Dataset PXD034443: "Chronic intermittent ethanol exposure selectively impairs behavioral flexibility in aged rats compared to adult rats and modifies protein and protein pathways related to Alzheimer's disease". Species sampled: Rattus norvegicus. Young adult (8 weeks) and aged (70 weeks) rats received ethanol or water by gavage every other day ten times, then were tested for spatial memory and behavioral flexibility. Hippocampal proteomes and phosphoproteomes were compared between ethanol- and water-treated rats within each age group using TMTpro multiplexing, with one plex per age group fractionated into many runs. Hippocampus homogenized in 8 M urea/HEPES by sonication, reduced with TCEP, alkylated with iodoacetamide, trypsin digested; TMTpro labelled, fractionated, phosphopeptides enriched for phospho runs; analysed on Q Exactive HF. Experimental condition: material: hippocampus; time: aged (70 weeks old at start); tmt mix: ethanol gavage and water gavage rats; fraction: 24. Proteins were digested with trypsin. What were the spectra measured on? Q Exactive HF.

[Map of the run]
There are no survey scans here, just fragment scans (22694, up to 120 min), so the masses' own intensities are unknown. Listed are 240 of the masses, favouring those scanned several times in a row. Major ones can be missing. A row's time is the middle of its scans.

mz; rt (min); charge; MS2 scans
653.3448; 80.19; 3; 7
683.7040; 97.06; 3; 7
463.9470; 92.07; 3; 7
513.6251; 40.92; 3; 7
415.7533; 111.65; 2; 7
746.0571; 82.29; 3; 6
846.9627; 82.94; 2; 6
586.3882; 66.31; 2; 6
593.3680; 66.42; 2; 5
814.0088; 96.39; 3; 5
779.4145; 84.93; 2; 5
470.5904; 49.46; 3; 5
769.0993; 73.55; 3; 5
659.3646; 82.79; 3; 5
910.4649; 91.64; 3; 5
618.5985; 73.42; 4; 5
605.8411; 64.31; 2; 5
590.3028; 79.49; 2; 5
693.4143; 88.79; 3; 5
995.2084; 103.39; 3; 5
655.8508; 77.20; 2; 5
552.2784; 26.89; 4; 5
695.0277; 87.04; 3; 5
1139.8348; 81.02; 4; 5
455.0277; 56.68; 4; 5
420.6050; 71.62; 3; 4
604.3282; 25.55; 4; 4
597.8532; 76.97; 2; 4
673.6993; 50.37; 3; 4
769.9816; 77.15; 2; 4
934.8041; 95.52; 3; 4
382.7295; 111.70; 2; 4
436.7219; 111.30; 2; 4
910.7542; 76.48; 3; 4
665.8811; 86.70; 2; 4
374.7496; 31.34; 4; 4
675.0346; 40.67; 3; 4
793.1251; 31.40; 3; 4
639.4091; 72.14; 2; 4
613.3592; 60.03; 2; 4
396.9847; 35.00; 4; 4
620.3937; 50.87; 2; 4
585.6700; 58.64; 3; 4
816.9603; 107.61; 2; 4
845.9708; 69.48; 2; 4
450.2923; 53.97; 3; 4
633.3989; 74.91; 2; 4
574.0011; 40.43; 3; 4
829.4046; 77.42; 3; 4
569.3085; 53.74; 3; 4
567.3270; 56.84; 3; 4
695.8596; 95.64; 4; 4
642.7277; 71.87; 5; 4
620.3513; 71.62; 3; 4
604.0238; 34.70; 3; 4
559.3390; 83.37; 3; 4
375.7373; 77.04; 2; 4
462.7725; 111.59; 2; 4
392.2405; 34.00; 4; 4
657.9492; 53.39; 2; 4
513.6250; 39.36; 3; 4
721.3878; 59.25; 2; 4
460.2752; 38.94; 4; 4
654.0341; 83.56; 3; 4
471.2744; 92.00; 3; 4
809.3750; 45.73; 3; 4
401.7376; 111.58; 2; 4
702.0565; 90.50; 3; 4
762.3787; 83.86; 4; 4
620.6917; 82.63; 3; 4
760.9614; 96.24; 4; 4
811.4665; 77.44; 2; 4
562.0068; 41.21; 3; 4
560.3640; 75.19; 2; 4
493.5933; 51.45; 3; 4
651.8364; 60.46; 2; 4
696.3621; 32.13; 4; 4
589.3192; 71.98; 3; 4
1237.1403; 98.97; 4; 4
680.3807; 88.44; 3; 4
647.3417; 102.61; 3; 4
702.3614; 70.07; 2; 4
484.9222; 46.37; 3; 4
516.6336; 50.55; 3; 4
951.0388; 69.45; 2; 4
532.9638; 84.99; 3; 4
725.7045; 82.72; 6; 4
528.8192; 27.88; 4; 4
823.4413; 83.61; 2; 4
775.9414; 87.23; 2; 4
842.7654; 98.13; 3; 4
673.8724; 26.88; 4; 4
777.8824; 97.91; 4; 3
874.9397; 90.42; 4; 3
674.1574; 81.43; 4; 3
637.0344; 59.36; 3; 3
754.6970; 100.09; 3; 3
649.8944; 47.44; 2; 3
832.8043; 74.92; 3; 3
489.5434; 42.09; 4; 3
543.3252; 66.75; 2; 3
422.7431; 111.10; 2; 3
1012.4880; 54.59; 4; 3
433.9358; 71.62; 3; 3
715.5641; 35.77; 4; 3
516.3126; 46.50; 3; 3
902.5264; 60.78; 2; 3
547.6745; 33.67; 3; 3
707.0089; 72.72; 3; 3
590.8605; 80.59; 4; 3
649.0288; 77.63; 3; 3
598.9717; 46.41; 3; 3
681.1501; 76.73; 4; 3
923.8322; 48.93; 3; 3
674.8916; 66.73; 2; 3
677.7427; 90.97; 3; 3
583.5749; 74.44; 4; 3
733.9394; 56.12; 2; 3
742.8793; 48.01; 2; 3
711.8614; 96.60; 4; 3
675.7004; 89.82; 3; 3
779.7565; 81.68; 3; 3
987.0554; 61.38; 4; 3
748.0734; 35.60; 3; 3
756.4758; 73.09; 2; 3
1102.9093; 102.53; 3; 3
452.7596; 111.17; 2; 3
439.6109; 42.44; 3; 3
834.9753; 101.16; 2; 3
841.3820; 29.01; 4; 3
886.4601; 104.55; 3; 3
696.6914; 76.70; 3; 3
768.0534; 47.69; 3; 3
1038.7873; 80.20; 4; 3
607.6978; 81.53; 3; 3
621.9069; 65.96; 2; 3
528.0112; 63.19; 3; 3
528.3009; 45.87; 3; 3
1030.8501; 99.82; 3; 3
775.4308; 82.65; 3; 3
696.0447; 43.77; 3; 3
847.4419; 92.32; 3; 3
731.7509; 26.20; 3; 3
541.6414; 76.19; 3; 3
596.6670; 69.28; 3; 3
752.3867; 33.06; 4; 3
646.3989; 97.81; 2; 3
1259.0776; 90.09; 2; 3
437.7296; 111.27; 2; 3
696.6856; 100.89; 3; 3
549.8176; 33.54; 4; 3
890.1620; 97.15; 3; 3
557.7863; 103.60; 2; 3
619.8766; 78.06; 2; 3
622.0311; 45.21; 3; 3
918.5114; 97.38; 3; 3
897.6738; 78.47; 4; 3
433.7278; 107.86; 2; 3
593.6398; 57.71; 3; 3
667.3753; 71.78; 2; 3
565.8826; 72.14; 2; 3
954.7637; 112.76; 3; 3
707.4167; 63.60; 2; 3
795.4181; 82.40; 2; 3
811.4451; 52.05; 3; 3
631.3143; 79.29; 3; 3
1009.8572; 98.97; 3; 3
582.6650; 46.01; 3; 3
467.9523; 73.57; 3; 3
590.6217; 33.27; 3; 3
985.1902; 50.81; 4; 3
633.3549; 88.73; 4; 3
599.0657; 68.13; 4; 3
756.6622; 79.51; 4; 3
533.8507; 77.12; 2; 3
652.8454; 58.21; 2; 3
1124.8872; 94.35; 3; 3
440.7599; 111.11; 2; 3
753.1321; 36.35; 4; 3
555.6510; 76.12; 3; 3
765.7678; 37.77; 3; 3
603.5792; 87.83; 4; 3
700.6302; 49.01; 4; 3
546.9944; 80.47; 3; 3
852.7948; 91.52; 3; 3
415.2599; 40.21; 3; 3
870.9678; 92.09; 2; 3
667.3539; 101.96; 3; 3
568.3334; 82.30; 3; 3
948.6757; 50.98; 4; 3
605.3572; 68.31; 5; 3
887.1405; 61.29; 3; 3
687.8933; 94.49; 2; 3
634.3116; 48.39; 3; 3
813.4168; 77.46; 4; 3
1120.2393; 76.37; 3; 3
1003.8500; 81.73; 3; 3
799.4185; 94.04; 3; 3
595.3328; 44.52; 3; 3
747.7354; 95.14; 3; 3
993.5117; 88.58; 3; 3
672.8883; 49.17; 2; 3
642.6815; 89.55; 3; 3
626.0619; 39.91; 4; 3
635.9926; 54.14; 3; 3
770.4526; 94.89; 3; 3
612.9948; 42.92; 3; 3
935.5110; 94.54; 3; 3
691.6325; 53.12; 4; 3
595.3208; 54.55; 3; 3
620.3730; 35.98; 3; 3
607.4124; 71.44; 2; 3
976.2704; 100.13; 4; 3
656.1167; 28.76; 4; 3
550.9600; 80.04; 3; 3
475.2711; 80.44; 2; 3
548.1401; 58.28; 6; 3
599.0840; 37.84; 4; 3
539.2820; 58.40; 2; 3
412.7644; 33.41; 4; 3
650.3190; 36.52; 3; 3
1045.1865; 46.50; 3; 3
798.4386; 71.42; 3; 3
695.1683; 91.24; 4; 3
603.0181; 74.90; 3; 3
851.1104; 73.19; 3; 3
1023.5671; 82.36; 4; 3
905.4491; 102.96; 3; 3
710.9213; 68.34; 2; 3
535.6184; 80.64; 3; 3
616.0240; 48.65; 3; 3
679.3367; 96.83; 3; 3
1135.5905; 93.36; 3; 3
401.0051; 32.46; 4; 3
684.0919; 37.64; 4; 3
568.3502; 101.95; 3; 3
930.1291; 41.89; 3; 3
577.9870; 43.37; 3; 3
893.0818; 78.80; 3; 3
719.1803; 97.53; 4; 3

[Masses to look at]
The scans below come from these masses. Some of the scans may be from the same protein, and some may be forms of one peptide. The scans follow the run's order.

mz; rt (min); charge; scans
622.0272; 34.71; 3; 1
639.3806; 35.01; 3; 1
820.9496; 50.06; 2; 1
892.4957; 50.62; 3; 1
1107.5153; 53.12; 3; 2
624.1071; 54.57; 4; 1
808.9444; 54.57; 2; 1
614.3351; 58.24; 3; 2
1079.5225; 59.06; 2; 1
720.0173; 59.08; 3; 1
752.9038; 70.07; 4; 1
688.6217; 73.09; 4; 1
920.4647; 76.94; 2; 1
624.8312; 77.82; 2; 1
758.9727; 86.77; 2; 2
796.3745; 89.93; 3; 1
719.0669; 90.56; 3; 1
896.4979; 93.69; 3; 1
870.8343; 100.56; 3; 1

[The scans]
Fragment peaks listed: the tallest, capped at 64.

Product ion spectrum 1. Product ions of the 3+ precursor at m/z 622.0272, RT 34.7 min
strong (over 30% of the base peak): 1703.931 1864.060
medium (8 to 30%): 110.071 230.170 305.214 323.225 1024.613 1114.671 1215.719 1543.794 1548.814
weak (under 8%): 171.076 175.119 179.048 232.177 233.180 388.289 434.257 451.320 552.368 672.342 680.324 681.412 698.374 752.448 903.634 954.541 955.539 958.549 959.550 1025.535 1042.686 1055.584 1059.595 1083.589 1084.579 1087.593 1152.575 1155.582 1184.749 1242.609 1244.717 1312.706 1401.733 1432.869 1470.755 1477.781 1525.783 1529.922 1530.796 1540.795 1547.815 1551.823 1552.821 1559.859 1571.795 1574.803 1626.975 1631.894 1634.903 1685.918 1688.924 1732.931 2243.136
Matches:
1) [+304.2071]-EMDK[+304.2071]AETK[+304.2071] (confidence 0.90)
Protein: FCH and mu domain containing endocytic adaptor 1 (Fcho1, D3ZIM5)
Assignments: 1864.060 p+, 305.214 whole tag, 680.324 b3+, 451.320 y1+, 1184.749 y5+, 552.368 y2+, 434.257 b1+, 1312.706 b6+, 752.448 y4+, 681.412 y3+, 698.374 b7-H2O++

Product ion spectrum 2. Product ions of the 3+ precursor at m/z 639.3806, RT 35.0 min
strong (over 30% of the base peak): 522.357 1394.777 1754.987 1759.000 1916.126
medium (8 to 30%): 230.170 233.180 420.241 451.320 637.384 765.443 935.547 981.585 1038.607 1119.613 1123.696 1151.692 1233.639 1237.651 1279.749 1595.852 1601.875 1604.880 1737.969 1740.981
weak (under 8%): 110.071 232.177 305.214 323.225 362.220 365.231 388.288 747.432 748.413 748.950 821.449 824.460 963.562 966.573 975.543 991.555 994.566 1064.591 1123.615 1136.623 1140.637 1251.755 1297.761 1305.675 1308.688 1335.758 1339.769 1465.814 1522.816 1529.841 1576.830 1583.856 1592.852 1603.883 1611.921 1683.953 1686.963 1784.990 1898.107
Matches:
1) [+304.2071]-DK[+304.2071]EGIQN[+0.9840]AK[+304.2071] (confidence 0.99)
Protein: Hexokinase-1 (Hk1, P05708)
Assignments: 1916.126 p+, 522.357 y2+, 1394.777 b7+, 637.384 y3+, 1279.749 b6+, 1151.692 b5+, 1038.607 b4+, 1123.696 a5+, 451.320 y1+, 420.241 b1+, 765.443 y4+, 935.547 y6+, 981.585 b3+, 305.214 whole tag, 1465.814 b8+, 748.950 y8++, 1251.755 a6+, 748.413 y4-NH3+, 1064.591 y7+, 747.432 y4-H2O+

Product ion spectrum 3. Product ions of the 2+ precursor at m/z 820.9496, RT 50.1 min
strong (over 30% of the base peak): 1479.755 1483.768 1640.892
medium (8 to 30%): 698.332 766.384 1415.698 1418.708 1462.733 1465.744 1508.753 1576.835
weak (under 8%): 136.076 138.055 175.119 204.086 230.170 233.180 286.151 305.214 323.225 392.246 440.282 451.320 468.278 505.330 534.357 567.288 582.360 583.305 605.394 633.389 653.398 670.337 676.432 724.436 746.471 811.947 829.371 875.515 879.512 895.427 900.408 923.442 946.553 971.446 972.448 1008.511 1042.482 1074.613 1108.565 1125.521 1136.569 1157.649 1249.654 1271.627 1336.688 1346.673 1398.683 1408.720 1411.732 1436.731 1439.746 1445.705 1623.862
Matches:
1) [+304.2071]-SLQLEAQTYQR (confidence 0.99)
Protein: E3 ubiquitin-protein ligase ARIH2 (Arih2, A0A8I6A0Y1)
Assignments: 1640.892 p+, 766.384 y6+, 633.389 b3+, 875.515 b5+, 746.471 b4+, 1249.654 y10+, 175.119 y1+, 1008.511 y8+, 1136.569 y9+, 305.214 whole tag, 392.246 b1+, 895.427 y7+, 946.553 b6+, 505.330 b2+, 1074.613 b7+, 605.394 a3+, 811.947 p-H2O++, 1157.649 b8-H2O+, 136.076 Imm-Y, 286.151 y2-NH3+, 567.288 y4+

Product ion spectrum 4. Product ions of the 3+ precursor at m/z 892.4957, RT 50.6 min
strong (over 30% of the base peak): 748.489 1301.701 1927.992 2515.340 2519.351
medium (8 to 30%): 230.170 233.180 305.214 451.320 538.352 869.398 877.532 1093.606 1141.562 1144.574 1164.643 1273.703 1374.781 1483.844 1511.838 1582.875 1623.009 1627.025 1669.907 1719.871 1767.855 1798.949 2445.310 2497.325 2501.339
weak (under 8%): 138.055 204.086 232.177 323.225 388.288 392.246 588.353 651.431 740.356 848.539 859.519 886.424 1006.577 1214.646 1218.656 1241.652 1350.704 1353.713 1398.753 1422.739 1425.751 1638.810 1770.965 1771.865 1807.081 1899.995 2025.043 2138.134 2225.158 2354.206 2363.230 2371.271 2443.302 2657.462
Matches:
1) [+304.2071]-SSC[+57.0215]TEK[+304.2071]PLASEEPLSK[+304.2071] (confidence 0.99)
Protein: FCH and mu domain containing endocytic adaptor 1 (Fcho1, D3ZIM5)
Assignments: 748.489 y4+, 1301.701 b6+, 1927.992 b12+, 1374.781 y10+, 1582.875 b9+, 1511.838 b8+, 538.352 y2+, 1093.606 y7+, 1798.949 b11+, 451.320 y1+, 869.398 b5+, 1164.643 y8+, 1273.703 a6+, 305.214 whole tag, 877.532 y5+, 1669.907 b10+, 1483.844 a8+, 1899.995 a12+, 1770.965 a11+, 1807.081 y11+, 2138.134 b14+, 1006.577 y6+, 392.246 b1+, 859.519 y5-H2O+, 2025.043 b13+, 2225.158 b15+, 1398.753 b7+, 651.431 y3+, 740.356 b4+

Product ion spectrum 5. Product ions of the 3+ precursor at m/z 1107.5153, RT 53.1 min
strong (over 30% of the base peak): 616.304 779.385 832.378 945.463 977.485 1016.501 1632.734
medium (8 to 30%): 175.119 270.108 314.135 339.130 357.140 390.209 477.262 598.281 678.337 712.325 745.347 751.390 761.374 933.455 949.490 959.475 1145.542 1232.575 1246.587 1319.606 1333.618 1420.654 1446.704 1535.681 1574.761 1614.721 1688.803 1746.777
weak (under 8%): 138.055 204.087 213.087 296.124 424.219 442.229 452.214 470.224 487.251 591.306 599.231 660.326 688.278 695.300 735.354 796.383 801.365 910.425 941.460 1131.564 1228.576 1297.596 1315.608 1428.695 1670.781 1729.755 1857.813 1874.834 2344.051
Matches:
1) [+304.2071]-GDGGSTPTPGDSLQNPDTSSEALSEPESQR (confidence 0.99)
Protein: Mitoguardin 2 (Miga2, A6JTY1)
Assignments: 977.485 b8+, 616.304 y5+, 779.385 b6+, 1632.734 y15+, 832.378 y7+, 1016.501 y9+, 945.463 y8+, 1319.606 y12+, 598.281 PGDSLQ internal, 761.374 b6-H2O+, 1232.575 y11+, 745.347 y6+, 1420.654 y13+, 678.337 b5+, 959.475 b8-H2O+, 1688.803 b15+, 949.490 a8+, 1746.777 y16+, 1246.587 b11+, 1574.761 b14+, 270.108 PGD internal, 1145.542 y10+, 390.209 y3+, 477.262 b2+, 1614.721 y15-H2O+, 751.390 a6+, 357.140 PGDS internal, 1446.704 b13+, 175.119 y1+, 314.135 PDT internal, 1333.618 b12+, 1535.681 y14+, 1315.608 b12-H2O+, 591.306 b4+, 1428.695 b13-H2O+, 213.087 PD internal, 470.224 PGDSL internal, 2344.051 y22+, 1729.755 y16-NH3+, 1670.781 b15-H2O+, 1874.834 y17+, 660.326 b5-H2O+, 1131.564 b10+, 1857.813 y17-NH3+, 1228.576 b11-H2O+, 296.124 PDT-H2O internal

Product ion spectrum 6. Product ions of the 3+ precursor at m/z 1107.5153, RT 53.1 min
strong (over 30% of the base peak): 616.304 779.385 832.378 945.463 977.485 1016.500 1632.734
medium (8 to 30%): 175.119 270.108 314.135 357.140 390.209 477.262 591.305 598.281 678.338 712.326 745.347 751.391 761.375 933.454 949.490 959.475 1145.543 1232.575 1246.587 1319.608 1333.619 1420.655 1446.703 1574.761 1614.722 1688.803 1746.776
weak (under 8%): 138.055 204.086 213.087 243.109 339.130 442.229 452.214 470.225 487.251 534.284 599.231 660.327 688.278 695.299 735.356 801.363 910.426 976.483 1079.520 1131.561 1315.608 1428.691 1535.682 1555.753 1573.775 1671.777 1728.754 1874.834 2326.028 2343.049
The same precursor as scan 5 and at about the same time. The peaks in common include that scan's y10+, y11+, y12+, y13+, y14+, y15+, y16+ and y17+.
Matches:
1) [+304.2071]-GDGGSTPTPGDSLQNPDTSSEALSEPESQR (confidence 0.99)
Protein: Mitoguardin 2 (Miga2, A6JTY1)
Assignments: 977.485 b8+, 616.304 y5+, 779.385 b6+, 1632.734 y15+, 832.378 y7+, 1016.500 y9+, 945.463 y8+, 598.281 PGDSLQ internal, 761.375 b6-H2O+, 745.347 y6+, 1319.608 y12+, 1232.575 y11+, 1420.655 y13+, 678.338 b5+, 1688.803 b15+, 959.475 b8-H2O+, 1746.776 y16+, 1246.587 b11+, 390.209 y3+, 949.490 a8+, 1145.543 y10+, 270.108 PGD internal, 477.262 b2+, 1574.761 b14+, 1446.703 b13+, 1614.722 y15-H2O+, 357.140 PGDS internal, 751.391 a6+, 175.119 y1+, 314.135 PDT internal, 1333.619 b12+, 591.305 b4+, 1535.682 y14+, 1315.608 b12-H2O+, 213.087 PD internal, 1728.754 y16-H2O+, 470.225 PGDSL internal, 1874.834 y17+, 660.327 b5-H2O+, 1428.691 b13-H2O+, 1131.561 b10+, 243.109 QN internal, 1671.777 b15-NH3+, 2326.028 y22-H2O+, 534.284 b3+

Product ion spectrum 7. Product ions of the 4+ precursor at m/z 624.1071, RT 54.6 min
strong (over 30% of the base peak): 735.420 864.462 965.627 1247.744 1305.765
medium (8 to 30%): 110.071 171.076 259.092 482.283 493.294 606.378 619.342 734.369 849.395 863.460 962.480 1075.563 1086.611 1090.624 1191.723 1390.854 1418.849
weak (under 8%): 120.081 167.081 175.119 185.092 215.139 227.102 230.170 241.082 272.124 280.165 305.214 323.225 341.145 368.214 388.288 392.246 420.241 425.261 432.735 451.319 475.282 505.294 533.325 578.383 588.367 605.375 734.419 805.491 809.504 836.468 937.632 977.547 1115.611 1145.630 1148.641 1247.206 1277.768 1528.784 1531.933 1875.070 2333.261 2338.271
Matches:
1) [+304.2071]-DLK[+304.2071]PENILLDDHGHIR (confidence 0.99)
Protein: G protein-coupled receptor kinase 4 (Grk4, P70507) (or a close relative)
Assignments: 1305.765 b6+, 965.627 b3+, 619.342 y5+, 962.480 y8+, 1418.849 b7+, 849.395 y7+, 1191.723 b5+, 1075.563 y9+, 734.369 y6+, 110.071 Imm-H, 482.283 y4+, 1390.854 a7+, 341.145 PEN internal, 1531.933 b8+, 1277.768 a6+, 305.214 whole tag, 175.119 y1+, 420.241 b1+, 1528.784 y13+, 1875.070 b11+, 533.325 b2+, 937.632 a3+, 425.261 y3+, 1247.206 p++, 392.246 a1+

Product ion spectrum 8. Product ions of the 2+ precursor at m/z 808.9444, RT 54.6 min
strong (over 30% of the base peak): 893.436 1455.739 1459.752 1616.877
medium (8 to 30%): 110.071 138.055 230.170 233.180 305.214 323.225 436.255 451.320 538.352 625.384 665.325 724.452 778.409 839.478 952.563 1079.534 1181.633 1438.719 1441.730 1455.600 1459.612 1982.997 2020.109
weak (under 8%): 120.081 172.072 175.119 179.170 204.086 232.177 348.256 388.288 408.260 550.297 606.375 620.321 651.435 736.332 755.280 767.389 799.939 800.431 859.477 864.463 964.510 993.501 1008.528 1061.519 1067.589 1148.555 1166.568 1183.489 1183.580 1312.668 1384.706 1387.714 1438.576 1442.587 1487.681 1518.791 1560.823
Matches:
1) [+304.2071]-MNDLDVSSK[+304.2071] (confidence 0.99)
Protein: Heat shock 70 kDa protein 4L (Hspa4l, F7F2F3)
Assignments: 1616.877 p+, 893.436 b5+, 665.325 b3+, 451.320 y1+, 625.384 y3+, 724.452 y4+, 305.214 whole tag, 538.352 y2+, 952.563 y6+, 839.478 y5+, 436.255 b1+, 1181.633 y8+, 1079.534 b7+, 778.409 b4+, 550.297 b2+, 408.260 a1+, 1067.589 y7+, 799.939 p-H2O++, 1166.568 b8+, 800.431 p-NH3++, 1148.555 b8-H2O+, 1061.519 b7-H2O+

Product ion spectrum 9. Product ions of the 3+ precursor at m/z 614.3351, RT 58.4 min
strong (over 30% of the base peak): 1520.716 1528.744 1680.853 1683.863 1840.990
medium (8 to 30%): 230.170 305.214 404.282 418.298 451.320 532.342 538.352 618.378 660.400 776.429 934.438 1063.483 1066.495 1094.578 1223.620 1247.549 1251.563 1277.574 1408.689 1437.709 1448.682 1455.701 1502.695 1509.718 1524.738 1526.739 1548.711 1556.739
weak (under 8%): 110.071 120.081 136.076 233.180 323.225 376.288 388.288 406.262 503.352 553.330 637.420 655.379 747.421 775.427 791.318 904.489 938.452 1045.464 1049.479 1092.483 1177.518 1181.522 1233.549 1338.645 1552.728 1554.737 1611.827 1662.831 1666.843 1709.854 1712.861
Matches: unassigned

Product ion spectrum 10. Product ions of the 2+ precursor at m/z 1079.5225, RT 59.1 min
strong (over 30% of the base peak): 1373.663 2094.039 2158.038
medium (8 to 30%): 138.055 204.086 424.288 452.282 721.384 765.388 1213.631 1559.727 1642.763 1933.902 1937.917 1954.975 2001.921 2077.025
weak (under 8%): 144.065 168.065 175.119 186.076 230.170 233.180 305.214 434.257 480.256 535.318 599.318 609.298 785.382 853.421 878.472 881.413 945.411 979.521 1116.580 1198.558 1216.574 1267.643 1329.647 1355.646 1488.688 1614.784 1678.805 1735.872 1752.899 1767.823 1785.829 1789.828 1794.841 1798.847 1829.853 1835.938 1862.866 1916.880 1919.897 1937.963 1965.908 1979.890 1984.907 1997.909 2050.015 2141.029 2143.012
Matches:
1) [+304.2071]-FM[+15.9949]ADC[+57.0215]PHTIGVEFGTR (confidence 0.99)
Protein: Ras-related protein Rab-14 (Rab14, P61107)
Assignments: 1373.663 y12+, 2158.038 p+, 1213.631 y11+, 424.288 a1+, 721.384 b4-CH4SO+, 765.388 y7+, 452.282 b1+, 1642.763 y15-CH4SO+, 1559.727 y14+, 979.521 y9+, 480.256 y4+, 878.472 y8+, 785.382 b4+, 881.413 b5-CH4SO+, 1488.688 y13+, 305.214 whole tag, 175.119 y1+, 609.298 y5+, 1116.580 y10+, 945.411 b5+, 1355.646 y12-H2O+, 1614.784 b12-CH4SO+, 535.318 b2-CH4SO+, 1965.908 b15-H2O+, 1216.574 b8-CH4SO+, 599.318 b2+

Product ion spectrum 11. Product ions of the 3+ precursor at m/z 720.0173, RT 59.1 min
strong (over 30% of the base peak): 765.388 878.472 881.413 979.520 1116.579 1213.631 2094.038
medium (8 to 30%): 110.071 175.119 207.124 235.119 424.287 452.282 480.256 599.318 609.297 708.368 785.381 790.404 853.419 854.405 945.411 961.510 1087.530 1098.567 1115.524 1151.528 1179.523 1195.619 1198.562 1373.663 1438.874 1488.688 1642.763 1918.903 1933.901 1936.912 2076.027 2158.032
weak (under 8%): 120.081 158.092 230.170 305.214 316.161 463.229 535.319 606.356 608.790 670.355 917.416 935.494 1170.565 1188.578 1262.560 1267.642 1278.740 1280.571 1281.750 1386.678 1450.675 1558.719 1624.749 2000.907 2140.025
Same neutral mass as scan 10, in a different charge state and at about the same time. Recurring here: that scan's y5+, y7+, y8+, y9+, y10+, y11+, y12+ and y13+.
Matches:
1) [+304.2071]-FM[+15.9949]ADC[+57.0215]PHTIGVEFGTR (confidence 0.99)
Protein: Ras-related protein Rab-14 (Rab14, P61107)
Assignments: 979.520 y9+, 765.388 y7+, 878.472 y8+, 1213.631 y11+, 1116.579 y10+, 881.413 b5-CH4SO+, 785.381 b4+, 945.411 b5+, 424.287 a1+, 480.256 y4+, 1098.567 y10-H2O+, 235.119 PH internal, 207.124 PH-CO internal, 599.318 b2+, 1373.663 y12+, 110.071 Imm-H, 1151.528 a7+, 1195.619 y11-H2O+, 452.282 b1+, 609.297 y5+, 1642.763 y15-CH4SO+, 961.510 y9-H2O+, 2158.032 p+, 175.119 y1+, 1179.523 b7+, 1115.524 b7-CH4SO+, 1488.688 y13+, 708.368 y6+, 1262.560 b8-H2O+, 1280.571 b8+, 917.416 a5+, 670.355 b3+, 606.356 b3-CH4SO+, 1386.678 b10-CH4SO+, 120.081 Imm-F, 535.319 b2-CH4SO+, 463.229 y4-NH3+, 1450.675 b10+, 158.092 y1-NH3+, 305.214 whole tag, 316.161 y3-NH3+

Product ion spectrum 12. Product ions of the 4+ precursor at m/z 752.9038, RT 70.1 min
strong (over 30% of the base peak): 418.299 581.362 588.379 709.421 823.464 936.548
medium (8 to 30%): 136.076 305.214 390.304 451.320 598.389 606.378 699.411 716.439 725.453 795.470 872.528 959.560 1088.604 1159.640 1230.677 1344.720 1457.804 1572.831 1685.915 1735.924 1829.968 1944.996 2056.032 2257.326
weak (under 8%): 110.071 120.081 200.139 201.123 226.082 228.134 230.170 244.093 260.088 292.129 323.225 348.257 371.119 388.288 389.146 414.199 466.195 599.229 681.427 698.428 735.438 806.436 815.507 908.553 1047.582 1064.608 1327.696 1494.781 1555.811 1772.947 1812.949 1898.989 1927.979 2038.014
Matches:
1) [+304.2071]-IYQNIQDGSLDLNAAESGVQHK[+304.2071] (confidence 0.99)
Protein: Ras-related protein Rab-14 (Rab14, P61107)
Assignments: 823.464 b4+, 418.299 b1+, 709.421 b3+, 581.362 b2+, 588.379 y2+, 936.548 b5+, 959.560 y6+, 1572.831 y12+, 1344.720 y10+, 451.320 y1+, 1159.640 y8+, 136.076 Imm-Y, 1230.677 y9+, 1457.804 y11+, 1088.604 y7+, 872.528 y5+, 1829.968 y15+, 1944.996 y16+, 2056.032 y17-NH3+, 716.439 y3+, 1685.915 y13+, 699.411 y3-NH3+, 305.214 whole tag, 390.304 a1+, 795.470 a4+, 110.071 Imm-H, 908.553 a5+, 806.436 b4-NH3+, 1927.979 y16-NH3+, 1772.947 y14+, 200.139 NI-CO internal, 1555.811 y12-NH3+, 244.093 QD internal, 815.507 y4+, 681.427 a3+, 292.129 YQ internal, 1327.696 y10-NH3+, 1812.949 y15-NH3+, 1064.608 b6+, 698.428 y3-H2O+, 201.123 SL internal, 228.134 NI internal, 414.199 IQDG internal, 1047.582 b6-NH3+, 260.088 DGS internal

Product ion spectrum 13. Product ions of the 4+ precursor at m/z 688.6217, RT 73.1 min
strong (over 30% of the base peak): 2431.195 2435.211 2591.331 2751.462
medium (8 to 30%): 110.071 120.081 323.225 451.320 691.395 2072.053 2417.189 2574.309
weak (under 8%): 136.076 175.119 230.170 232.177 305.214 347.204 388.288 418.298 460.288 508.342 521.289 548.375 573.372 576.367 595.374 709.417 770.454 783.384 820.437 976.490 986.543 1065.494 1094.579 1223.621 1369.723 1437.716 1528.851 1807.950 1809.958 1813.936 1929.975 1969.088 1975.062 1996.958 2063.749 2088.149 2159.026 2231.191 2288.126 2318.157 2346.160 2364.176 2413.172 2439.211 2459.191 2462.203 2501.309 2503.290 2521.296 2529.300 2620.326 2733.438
Matches:
1) [+304.2071]-TDFDK[+304.2071]VVDEYSLNSGK[+304.2071], carrying a sodium ion in place of a proton (+21.982 Da) at an undetermined site (confidence 0.75)
Protein: Hexokinase-1 (Hk1, P05708), if the peptide is right
Assignments: 2751.462 p+, 120.081 Imm-F, 451.320 y1+, 1223.621 y8+, 305.214 whole tag, 783.384 b4+, 2231.191 y14+, 1528.851 b8+, 521.289 b2+, 508.342 y2+, 709.417 y4+, 595.374 y3+, 1969.088 y12+, 1929.975 b11+, 1437.716 y10+, 136.076 Imm-Y

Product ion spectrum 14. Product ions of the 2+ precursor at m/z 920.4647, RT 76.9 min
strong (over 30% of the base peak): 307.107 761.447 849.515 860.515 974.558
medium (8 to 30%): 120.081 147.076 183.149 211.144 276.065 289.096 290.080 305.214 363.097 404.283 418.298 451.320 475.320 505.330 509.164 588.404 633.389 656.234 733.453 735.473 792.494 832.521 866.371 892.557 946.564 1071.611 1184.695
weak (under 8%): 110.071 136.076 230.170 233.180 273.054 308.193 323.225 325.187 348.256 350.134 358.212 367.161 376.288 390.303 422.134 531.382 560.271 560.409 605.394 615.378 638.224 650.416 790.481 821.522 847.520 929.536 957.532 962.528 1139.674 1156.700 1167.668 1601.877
Matches:
1) [+304.2071]-VTQQVNPIFSDC[+57.0215]Q (confidence 0.99)
Protein: GMP reductase (Gmpr2, A0A0G2JX25)
Assignments: 974.558 b6+, 761.447 b4+, 860.515 b5+, 307.107 y2+, 404.283 b1+, 633.389 b3+, 1071.611 b7+, 183.149 PI-CO internal, 147.076 y1+, 1184.695 b8+, 505.330 b2+, 509.164 y4+, 866.371 y7+, 211.144 PI internal, 363.097 SDC[+57.0215] internal, 289.096 y2-H2O+, 656.234 y5+, 276.065 DC[+57.0215] internal, 733.453 a4+, 946.564 a6+, 832.521 a5+, 305.214 whole tag, 120.081 Imm-F, 290.080 y2-NH3+, 957.532 b6-NH3+, 325.187 NPI internal, 560.271 PIFSD internal, 376.288 a1+, 422.134 y3+, 1156.700 a8+, 358.212 PIF internal, 350.134 FSD internal, 605.394 a3+, 1167.668 b8-NH3+, 638.224 y5-H2O+, 615.378 b3-H2O+

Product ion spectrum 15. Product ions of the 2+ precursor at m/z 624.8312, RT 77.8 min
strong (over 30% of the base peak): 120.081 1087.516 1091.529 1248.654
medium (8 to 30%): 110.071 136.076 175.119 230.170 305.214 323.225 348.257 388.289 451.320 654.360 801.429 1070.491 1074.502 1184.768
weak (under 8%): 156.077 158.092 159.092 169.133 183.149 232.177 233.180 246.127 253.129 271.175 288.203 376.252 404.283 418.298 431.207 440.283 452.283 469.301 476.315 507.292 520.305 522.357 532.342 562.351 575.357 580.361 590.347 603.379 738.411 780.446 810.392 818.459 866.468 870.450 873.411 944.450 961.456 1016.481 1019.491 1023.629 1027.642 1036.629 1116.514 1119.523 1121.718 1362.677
Matches:
1) [+304.2071]-AMFFC[+57.0215]LR (confidence 0.99)
Protein: AN1-type zinc finger protein 1 (Zfand1, A6IH39)
Assignments: 1248.654 p+, 120.081 Imm-F, 175.119 y1+, 305.214 whole tag, 654.360 b3+, 348.257 a1+, 801.429 b4+, 376.252 b1+, 507.292 b2+, 873.411 y6+, 158.092 y1-NH3+, 961.456 b5+, 431.207 y3-NH3+, 271.175 y2-NH3+, 288.203 y2+

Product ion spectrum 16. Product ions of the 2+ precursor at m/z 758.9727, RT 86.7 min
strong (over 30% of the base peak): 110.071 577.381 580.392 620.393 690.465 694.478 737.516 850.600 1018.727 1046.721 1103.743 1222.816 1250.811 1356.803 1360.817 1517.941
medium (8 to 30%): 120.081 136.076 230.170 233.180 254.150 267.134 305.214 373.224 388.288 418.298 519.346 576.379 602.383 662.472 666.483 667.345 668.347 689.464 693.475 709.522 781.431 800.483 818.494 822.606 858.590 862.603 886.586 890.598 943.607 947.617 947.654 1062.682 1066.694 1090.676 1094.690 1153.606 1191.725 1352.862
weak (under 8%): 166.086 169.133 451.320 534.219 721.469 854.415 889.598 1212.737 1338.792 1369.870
Matches:
1) [+304.2071]-K[+304.2071]LPVGFTF (confidence 0.99)
Protein: Hexokinase-1 (Hk1, P05708)
Assignments: 850.600 b2+, 737.516 b1+, 1046.721 b4+, 1103.743 b5+, 1222.816 a6+, 1018.727 a4+, 1250.811 b6+, 822.606 a2+, 305.214 whole tag, 267.134 y2+, 709.522 a1+, 120.081 Imm-F, 947.654 b3+, 667.345 y6+, 254.150 PVG internal, 166.086 y1+

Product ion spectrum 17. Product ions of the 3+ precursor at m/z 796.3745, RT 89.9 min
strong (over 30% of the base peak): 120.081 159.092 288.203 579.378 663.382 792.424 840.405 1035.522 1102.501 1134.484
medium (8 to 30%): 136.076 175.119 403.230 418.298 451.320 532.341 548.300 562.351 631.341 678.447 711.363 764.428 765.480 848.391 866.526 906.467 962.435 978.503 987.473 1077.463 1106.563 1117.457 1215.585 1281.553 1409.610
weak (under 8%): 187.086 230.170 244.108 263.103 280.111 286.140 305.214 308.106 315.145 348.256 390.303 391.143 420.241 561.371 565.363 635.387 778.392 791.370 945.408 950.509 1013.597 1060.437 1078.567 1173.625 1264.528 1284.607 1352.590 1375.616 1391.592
Matches:
1) [+304.2071]-INMEWGAFGDNGC[+57.0215]LDDIR (confidence 0.99)
Protein: Hexokinase-1 (Hk1, P05708)
Assignments: 792.424 b4+, 120.081 Imm-F, 159.092 Imm-W, 288.203 y2+, 1134.484 y10+, 1035.522 b6+, 663.382 b3+, 532.341 b2+, 962.435 y8+, 1281.553 y11+, 848.391 y7+, 1106.563 b7+, 175.119 y1+, 978.503 b5+, 418.298 b1+, 1409.610 y13+, 1077.463 y9+, 403.230 y3+, 631.341 y5+, 764.428 a4+, 1117.457 y10-NH3+, 305.214 whole tag, 635.387 a3+, 244.108 WG internal, 1352.590 y12+, 791.370 y6+, 945.408 y8-NH3+, 1264.528 y11-NH3+, 950.509 a5+, 390.303 a1+, 315.145 WGA internal, 1078.567 a7+, 1391.592 y13-H2O+, 1060.437 y9-NH3+

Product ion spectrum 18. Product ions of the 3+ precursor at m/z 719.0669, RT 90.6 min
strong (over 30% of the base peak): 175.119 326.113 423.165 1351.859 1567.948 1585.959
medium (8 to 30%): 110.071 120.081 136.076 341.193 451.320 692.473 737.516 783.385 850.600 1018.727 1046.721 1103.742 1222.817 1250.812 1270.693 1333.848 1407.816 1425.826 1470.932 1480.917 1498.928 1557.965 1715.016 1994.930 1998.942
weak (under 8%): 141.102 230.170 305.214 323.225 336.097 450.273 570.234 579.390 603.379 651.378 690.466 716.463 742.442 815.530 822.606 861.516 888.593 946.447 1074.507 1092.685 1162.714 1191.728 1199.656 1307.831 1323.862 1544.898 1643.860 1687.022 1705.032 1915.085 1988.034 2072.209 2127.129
Against scan 16, this peptide measures about 638.25 Da heavier. Recurring here: that scan's b1+, b2+, b4+, b5+ and b6+.
Matches:
1) [+304.2071]-K[+304.2071]LPVGFTFSFPC[+47.9847]R (confidence 0.90)
Protein: Hexokinase-1 (Hk1, P05708)
Assignments: 175.119 y1+, 423.165 y3+, 326.113 y2+, 1567.948 b9-H2O+, 1351.859 b7+, 1585.959 b9+, 1250.812 b6+, 850.600 b2+, 1046.721 b4+, 120.081 Imm-F, 1498.928 b8+, 1103.742 b5+, 737.516 b1+, 1222.817 a6+, 1333.848 b7-H2O+, 1470.932 a8+, 1480.917 b8-H2O+, 1715.016 b10-H2O+, 1557.965 a9+, 1018.727 a4+, 570.234 y4+, 1323.862 a7+, 305.214 whole tag, 822.606 a2+

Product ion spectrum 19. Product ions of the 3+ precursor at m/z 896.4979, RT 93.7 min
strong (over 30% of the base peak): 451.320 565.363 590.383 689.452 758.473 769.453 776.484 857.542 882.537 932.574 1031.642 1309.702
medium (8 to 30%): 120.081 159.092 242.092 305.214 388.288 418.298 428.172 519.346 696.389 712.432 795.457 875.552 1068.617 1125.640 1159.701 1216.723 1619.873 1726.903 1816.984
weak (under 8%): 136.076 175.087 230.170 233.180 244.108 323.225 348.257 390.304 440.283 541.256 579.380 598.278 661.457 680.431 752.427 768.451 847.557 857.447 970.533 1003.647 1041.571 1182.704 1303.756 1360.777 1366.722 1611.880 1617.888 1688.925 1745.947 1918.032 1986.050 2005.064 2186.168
Matches:
1) [+304.2071]-LTAVSVGVQGSGW[+15.9949]GWLGFNK[+304.2071] (confidence 0.90)
Protein: Superoxide dismutase [Mn], mitochondrial (Sod2, P07895)
Assignments: 769.453 y4+, 932.574 b7+, 689.452 b4+, 776.484 b5+, 882.537 y5+, 1031.642 b8+, 758.473 b5-H2O+, 857.542 b6-H2O+, 565.363 y2+, 590.383 b3+, 451.320 y1+, 875.552 b6+, 712.432 y3+, 159.092 Imm-W, 418.298 b1+, 120.081 Imm-F, 1159.701 b9+, 1216.723 b10+, 1619.873 b14+, 305.214 whole tag, 519.346 b2+, 1068.617 y6+, 1125.640 y7+, 1360.777 b12+, 1003.647 a8+, 661.457 a4+, 1303.756 b11+, 752.427 y4-NH3+, 847.557 a6+, 244.108 GW internal, 390.304 a1+

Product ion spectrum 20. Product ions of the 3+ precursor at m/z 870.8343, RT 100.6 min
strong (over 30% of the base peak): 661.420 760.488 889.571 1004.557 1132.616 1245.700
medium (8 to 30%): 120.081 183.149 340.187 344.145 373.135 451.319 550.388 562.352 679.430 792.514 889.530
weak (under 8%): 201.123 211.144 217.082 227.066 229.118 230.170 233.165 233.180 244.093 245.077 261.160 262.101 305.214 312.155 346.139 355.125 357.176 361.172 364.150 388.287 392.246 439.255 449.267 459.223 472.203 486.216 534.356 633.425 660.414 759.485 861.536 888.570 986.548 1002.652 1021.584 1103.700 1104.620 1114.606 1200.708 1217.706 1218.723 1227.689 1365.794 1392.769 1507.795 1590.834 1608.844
Matches:
1) [+304.2071]-SGLVVEDQLFDTLPLEVK[+304.2071] (confidence 0.99)
Protein: Volume-regulated anion channel subunit LRRC8D (Lrrc8d, Q5U308)
Assignments: 889.571 y5+, 661.420 b4+, 760.488 b5+, 1132.616 b8+, 1245.700 b9+, 1004.557 b7+, 451.319 y1+, 550.388 y2+, 679.430 y3+, 562.352 b3+, 889.530 b6+, 120.081 Imm-F, 183.149 LP-CO internal, 340.187 PLE internal, 373.135 EDQ internal, 792.514 y4+, 344.145 VED internal, 244.093 DQ internal, 346.139 FDT-H2O internal, 211.144 LP internal, 1002.652 y6+, 229.118 VE internal, 355.125 EDQ-H2O internal, 472.203 VEDQ internal, 1590.834 b12-H2O+, 1218.723 y8+, 1392.769 b10+, 217.082 DT internal, 364.150 FDT internal, 1608.844 b12+, 1104.620 a8+, 1227.689 b9-H2O+, 227.066 ED-H2O internal, 1507.795 b11+, 1114.606 b8-H2O+, 1365.794 y9+, 305.214 whole tag, 245.077 ED internal, 233.165 LF-CO internal, 633.425 a4+, 392.246 b1+, 1103.700 y7+, 439.255 PLEV internal, 261.160 LF internal, 449.267 b2+, 1200.708 y8-H2O+, 534.356 a3+, 357.176 DQL internal, 986.548 b7-H2O+, 486.216 EDQL internal, 201.123 VE-CO internal, 1217.706 a9+, 861.536 a6+

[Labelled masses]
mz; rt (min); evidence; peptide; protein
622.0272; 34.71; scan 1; [+304.2071]-EMDK[+304.2071]AETK[+304.2071]; Fcho1
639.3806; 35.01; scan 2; [+304.2071]-DK[+304.2071]EGIQN[+0.9840]AK[+304.2071]; Hk1
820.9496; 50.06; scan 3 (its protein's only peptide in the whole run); [+304.2071]-SLQLEAQTYQR; Arih2 (rests on one peptide)
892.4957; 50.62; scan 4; [+304.2071]-SSC[+57.0215]TEK[+304.2071]PLASEEPLSK[+304.2071]; Fcho1
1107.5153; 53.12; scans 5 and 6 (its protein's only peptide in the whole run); [+304.2071]-GDGGSTPTPGDSLQNPDTSSEALSEPESQR; Miga2 (rests on one peptide)
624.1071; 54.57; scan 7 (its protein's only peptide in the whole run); [+304.2071]-DLK[+304.2071]PENILLDDHGHIR; Grk4 (or a close relative) (rests on one peptide)
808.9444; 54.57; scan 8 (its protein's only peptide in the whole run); [+304.2071]-MNDLDVSSK[+304.2071]; Hspa4l (rests on one peptide)
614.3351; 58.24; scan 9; unlabelled; -
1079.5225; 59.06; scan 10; [+304.2071]-FM[+15.9949]ADC[+57.0215]PHTIGVEFGTR; Rab14
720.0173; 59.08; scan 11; [+304.2071]-FM[+15.9949]ADC[+57.0215]PHTIGVEFGTR; Rab14
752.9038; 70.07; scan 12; [+304.2071]-IYQNIQDGSLDLNAAESGVQHK[+304.2071]; Rab14
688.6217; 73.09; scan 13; [+304.2071]-TDFDK[+304.2071]VVDEYSLNSGK[+304.2071] with a sodium ion in place of a proton (+21.982 Da) (unlocalised) (uncertain); Hk1, if the peptide is right
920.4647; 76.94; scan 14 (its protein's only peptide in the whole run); [+304.2071]-VTQQVNPIFSDC[+57.0215]Q; Gmpr2 (rests on one peptide)
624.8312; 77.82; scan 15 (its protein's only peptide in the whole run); [+304.2071]-AMFFC[+57.0215]LR; Zfand1 (rests on one peptide)
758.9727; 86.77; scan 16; [+304.2071]-K[+304.2071]LPVGFTF; Hk1
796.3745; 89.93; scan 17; [+304.2071]-INMEWGAFGDNGC[+57.0215]LDDIR; Hk1
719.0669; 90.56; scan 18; [+304.2071]-K[+304.2071]LPVGFTFSFPC[+47.9847]R; Hk1
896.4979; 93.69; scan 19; [+304.2071]-LTAVSVGVQGSGW[+15.9949]GWLGFNK[+304.2071]; Sod2
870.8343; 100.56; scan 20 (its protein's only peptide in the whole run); [+304.2071]-SGLVVEDQLFDTLPLEVK[+304.2071]; Lrrc8d (rests on one peptide)

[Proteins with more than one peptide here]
- Scans 1 and 4: 2 peptides of FCH and mu domain containing endocytic adaptor 1 (Fcho1, D3ZIM5). These scans cover residues 160-167 and 422-437 of its 881 residues.
- Scans 2, 16, 17 and 18: 4 peptides of Hexokinase-1 (Hk1, P05708). These scans cover residues 147-159, 345-353 and 705-722 of its 918 residues. Scan 13 may belong here too.
- Scans 10, 11 and 12: 2 peptides of Ras-related protein Rab-14 (Rab14, P61107). These scans cover residues 36-51 and 172-193 of its 215 residues.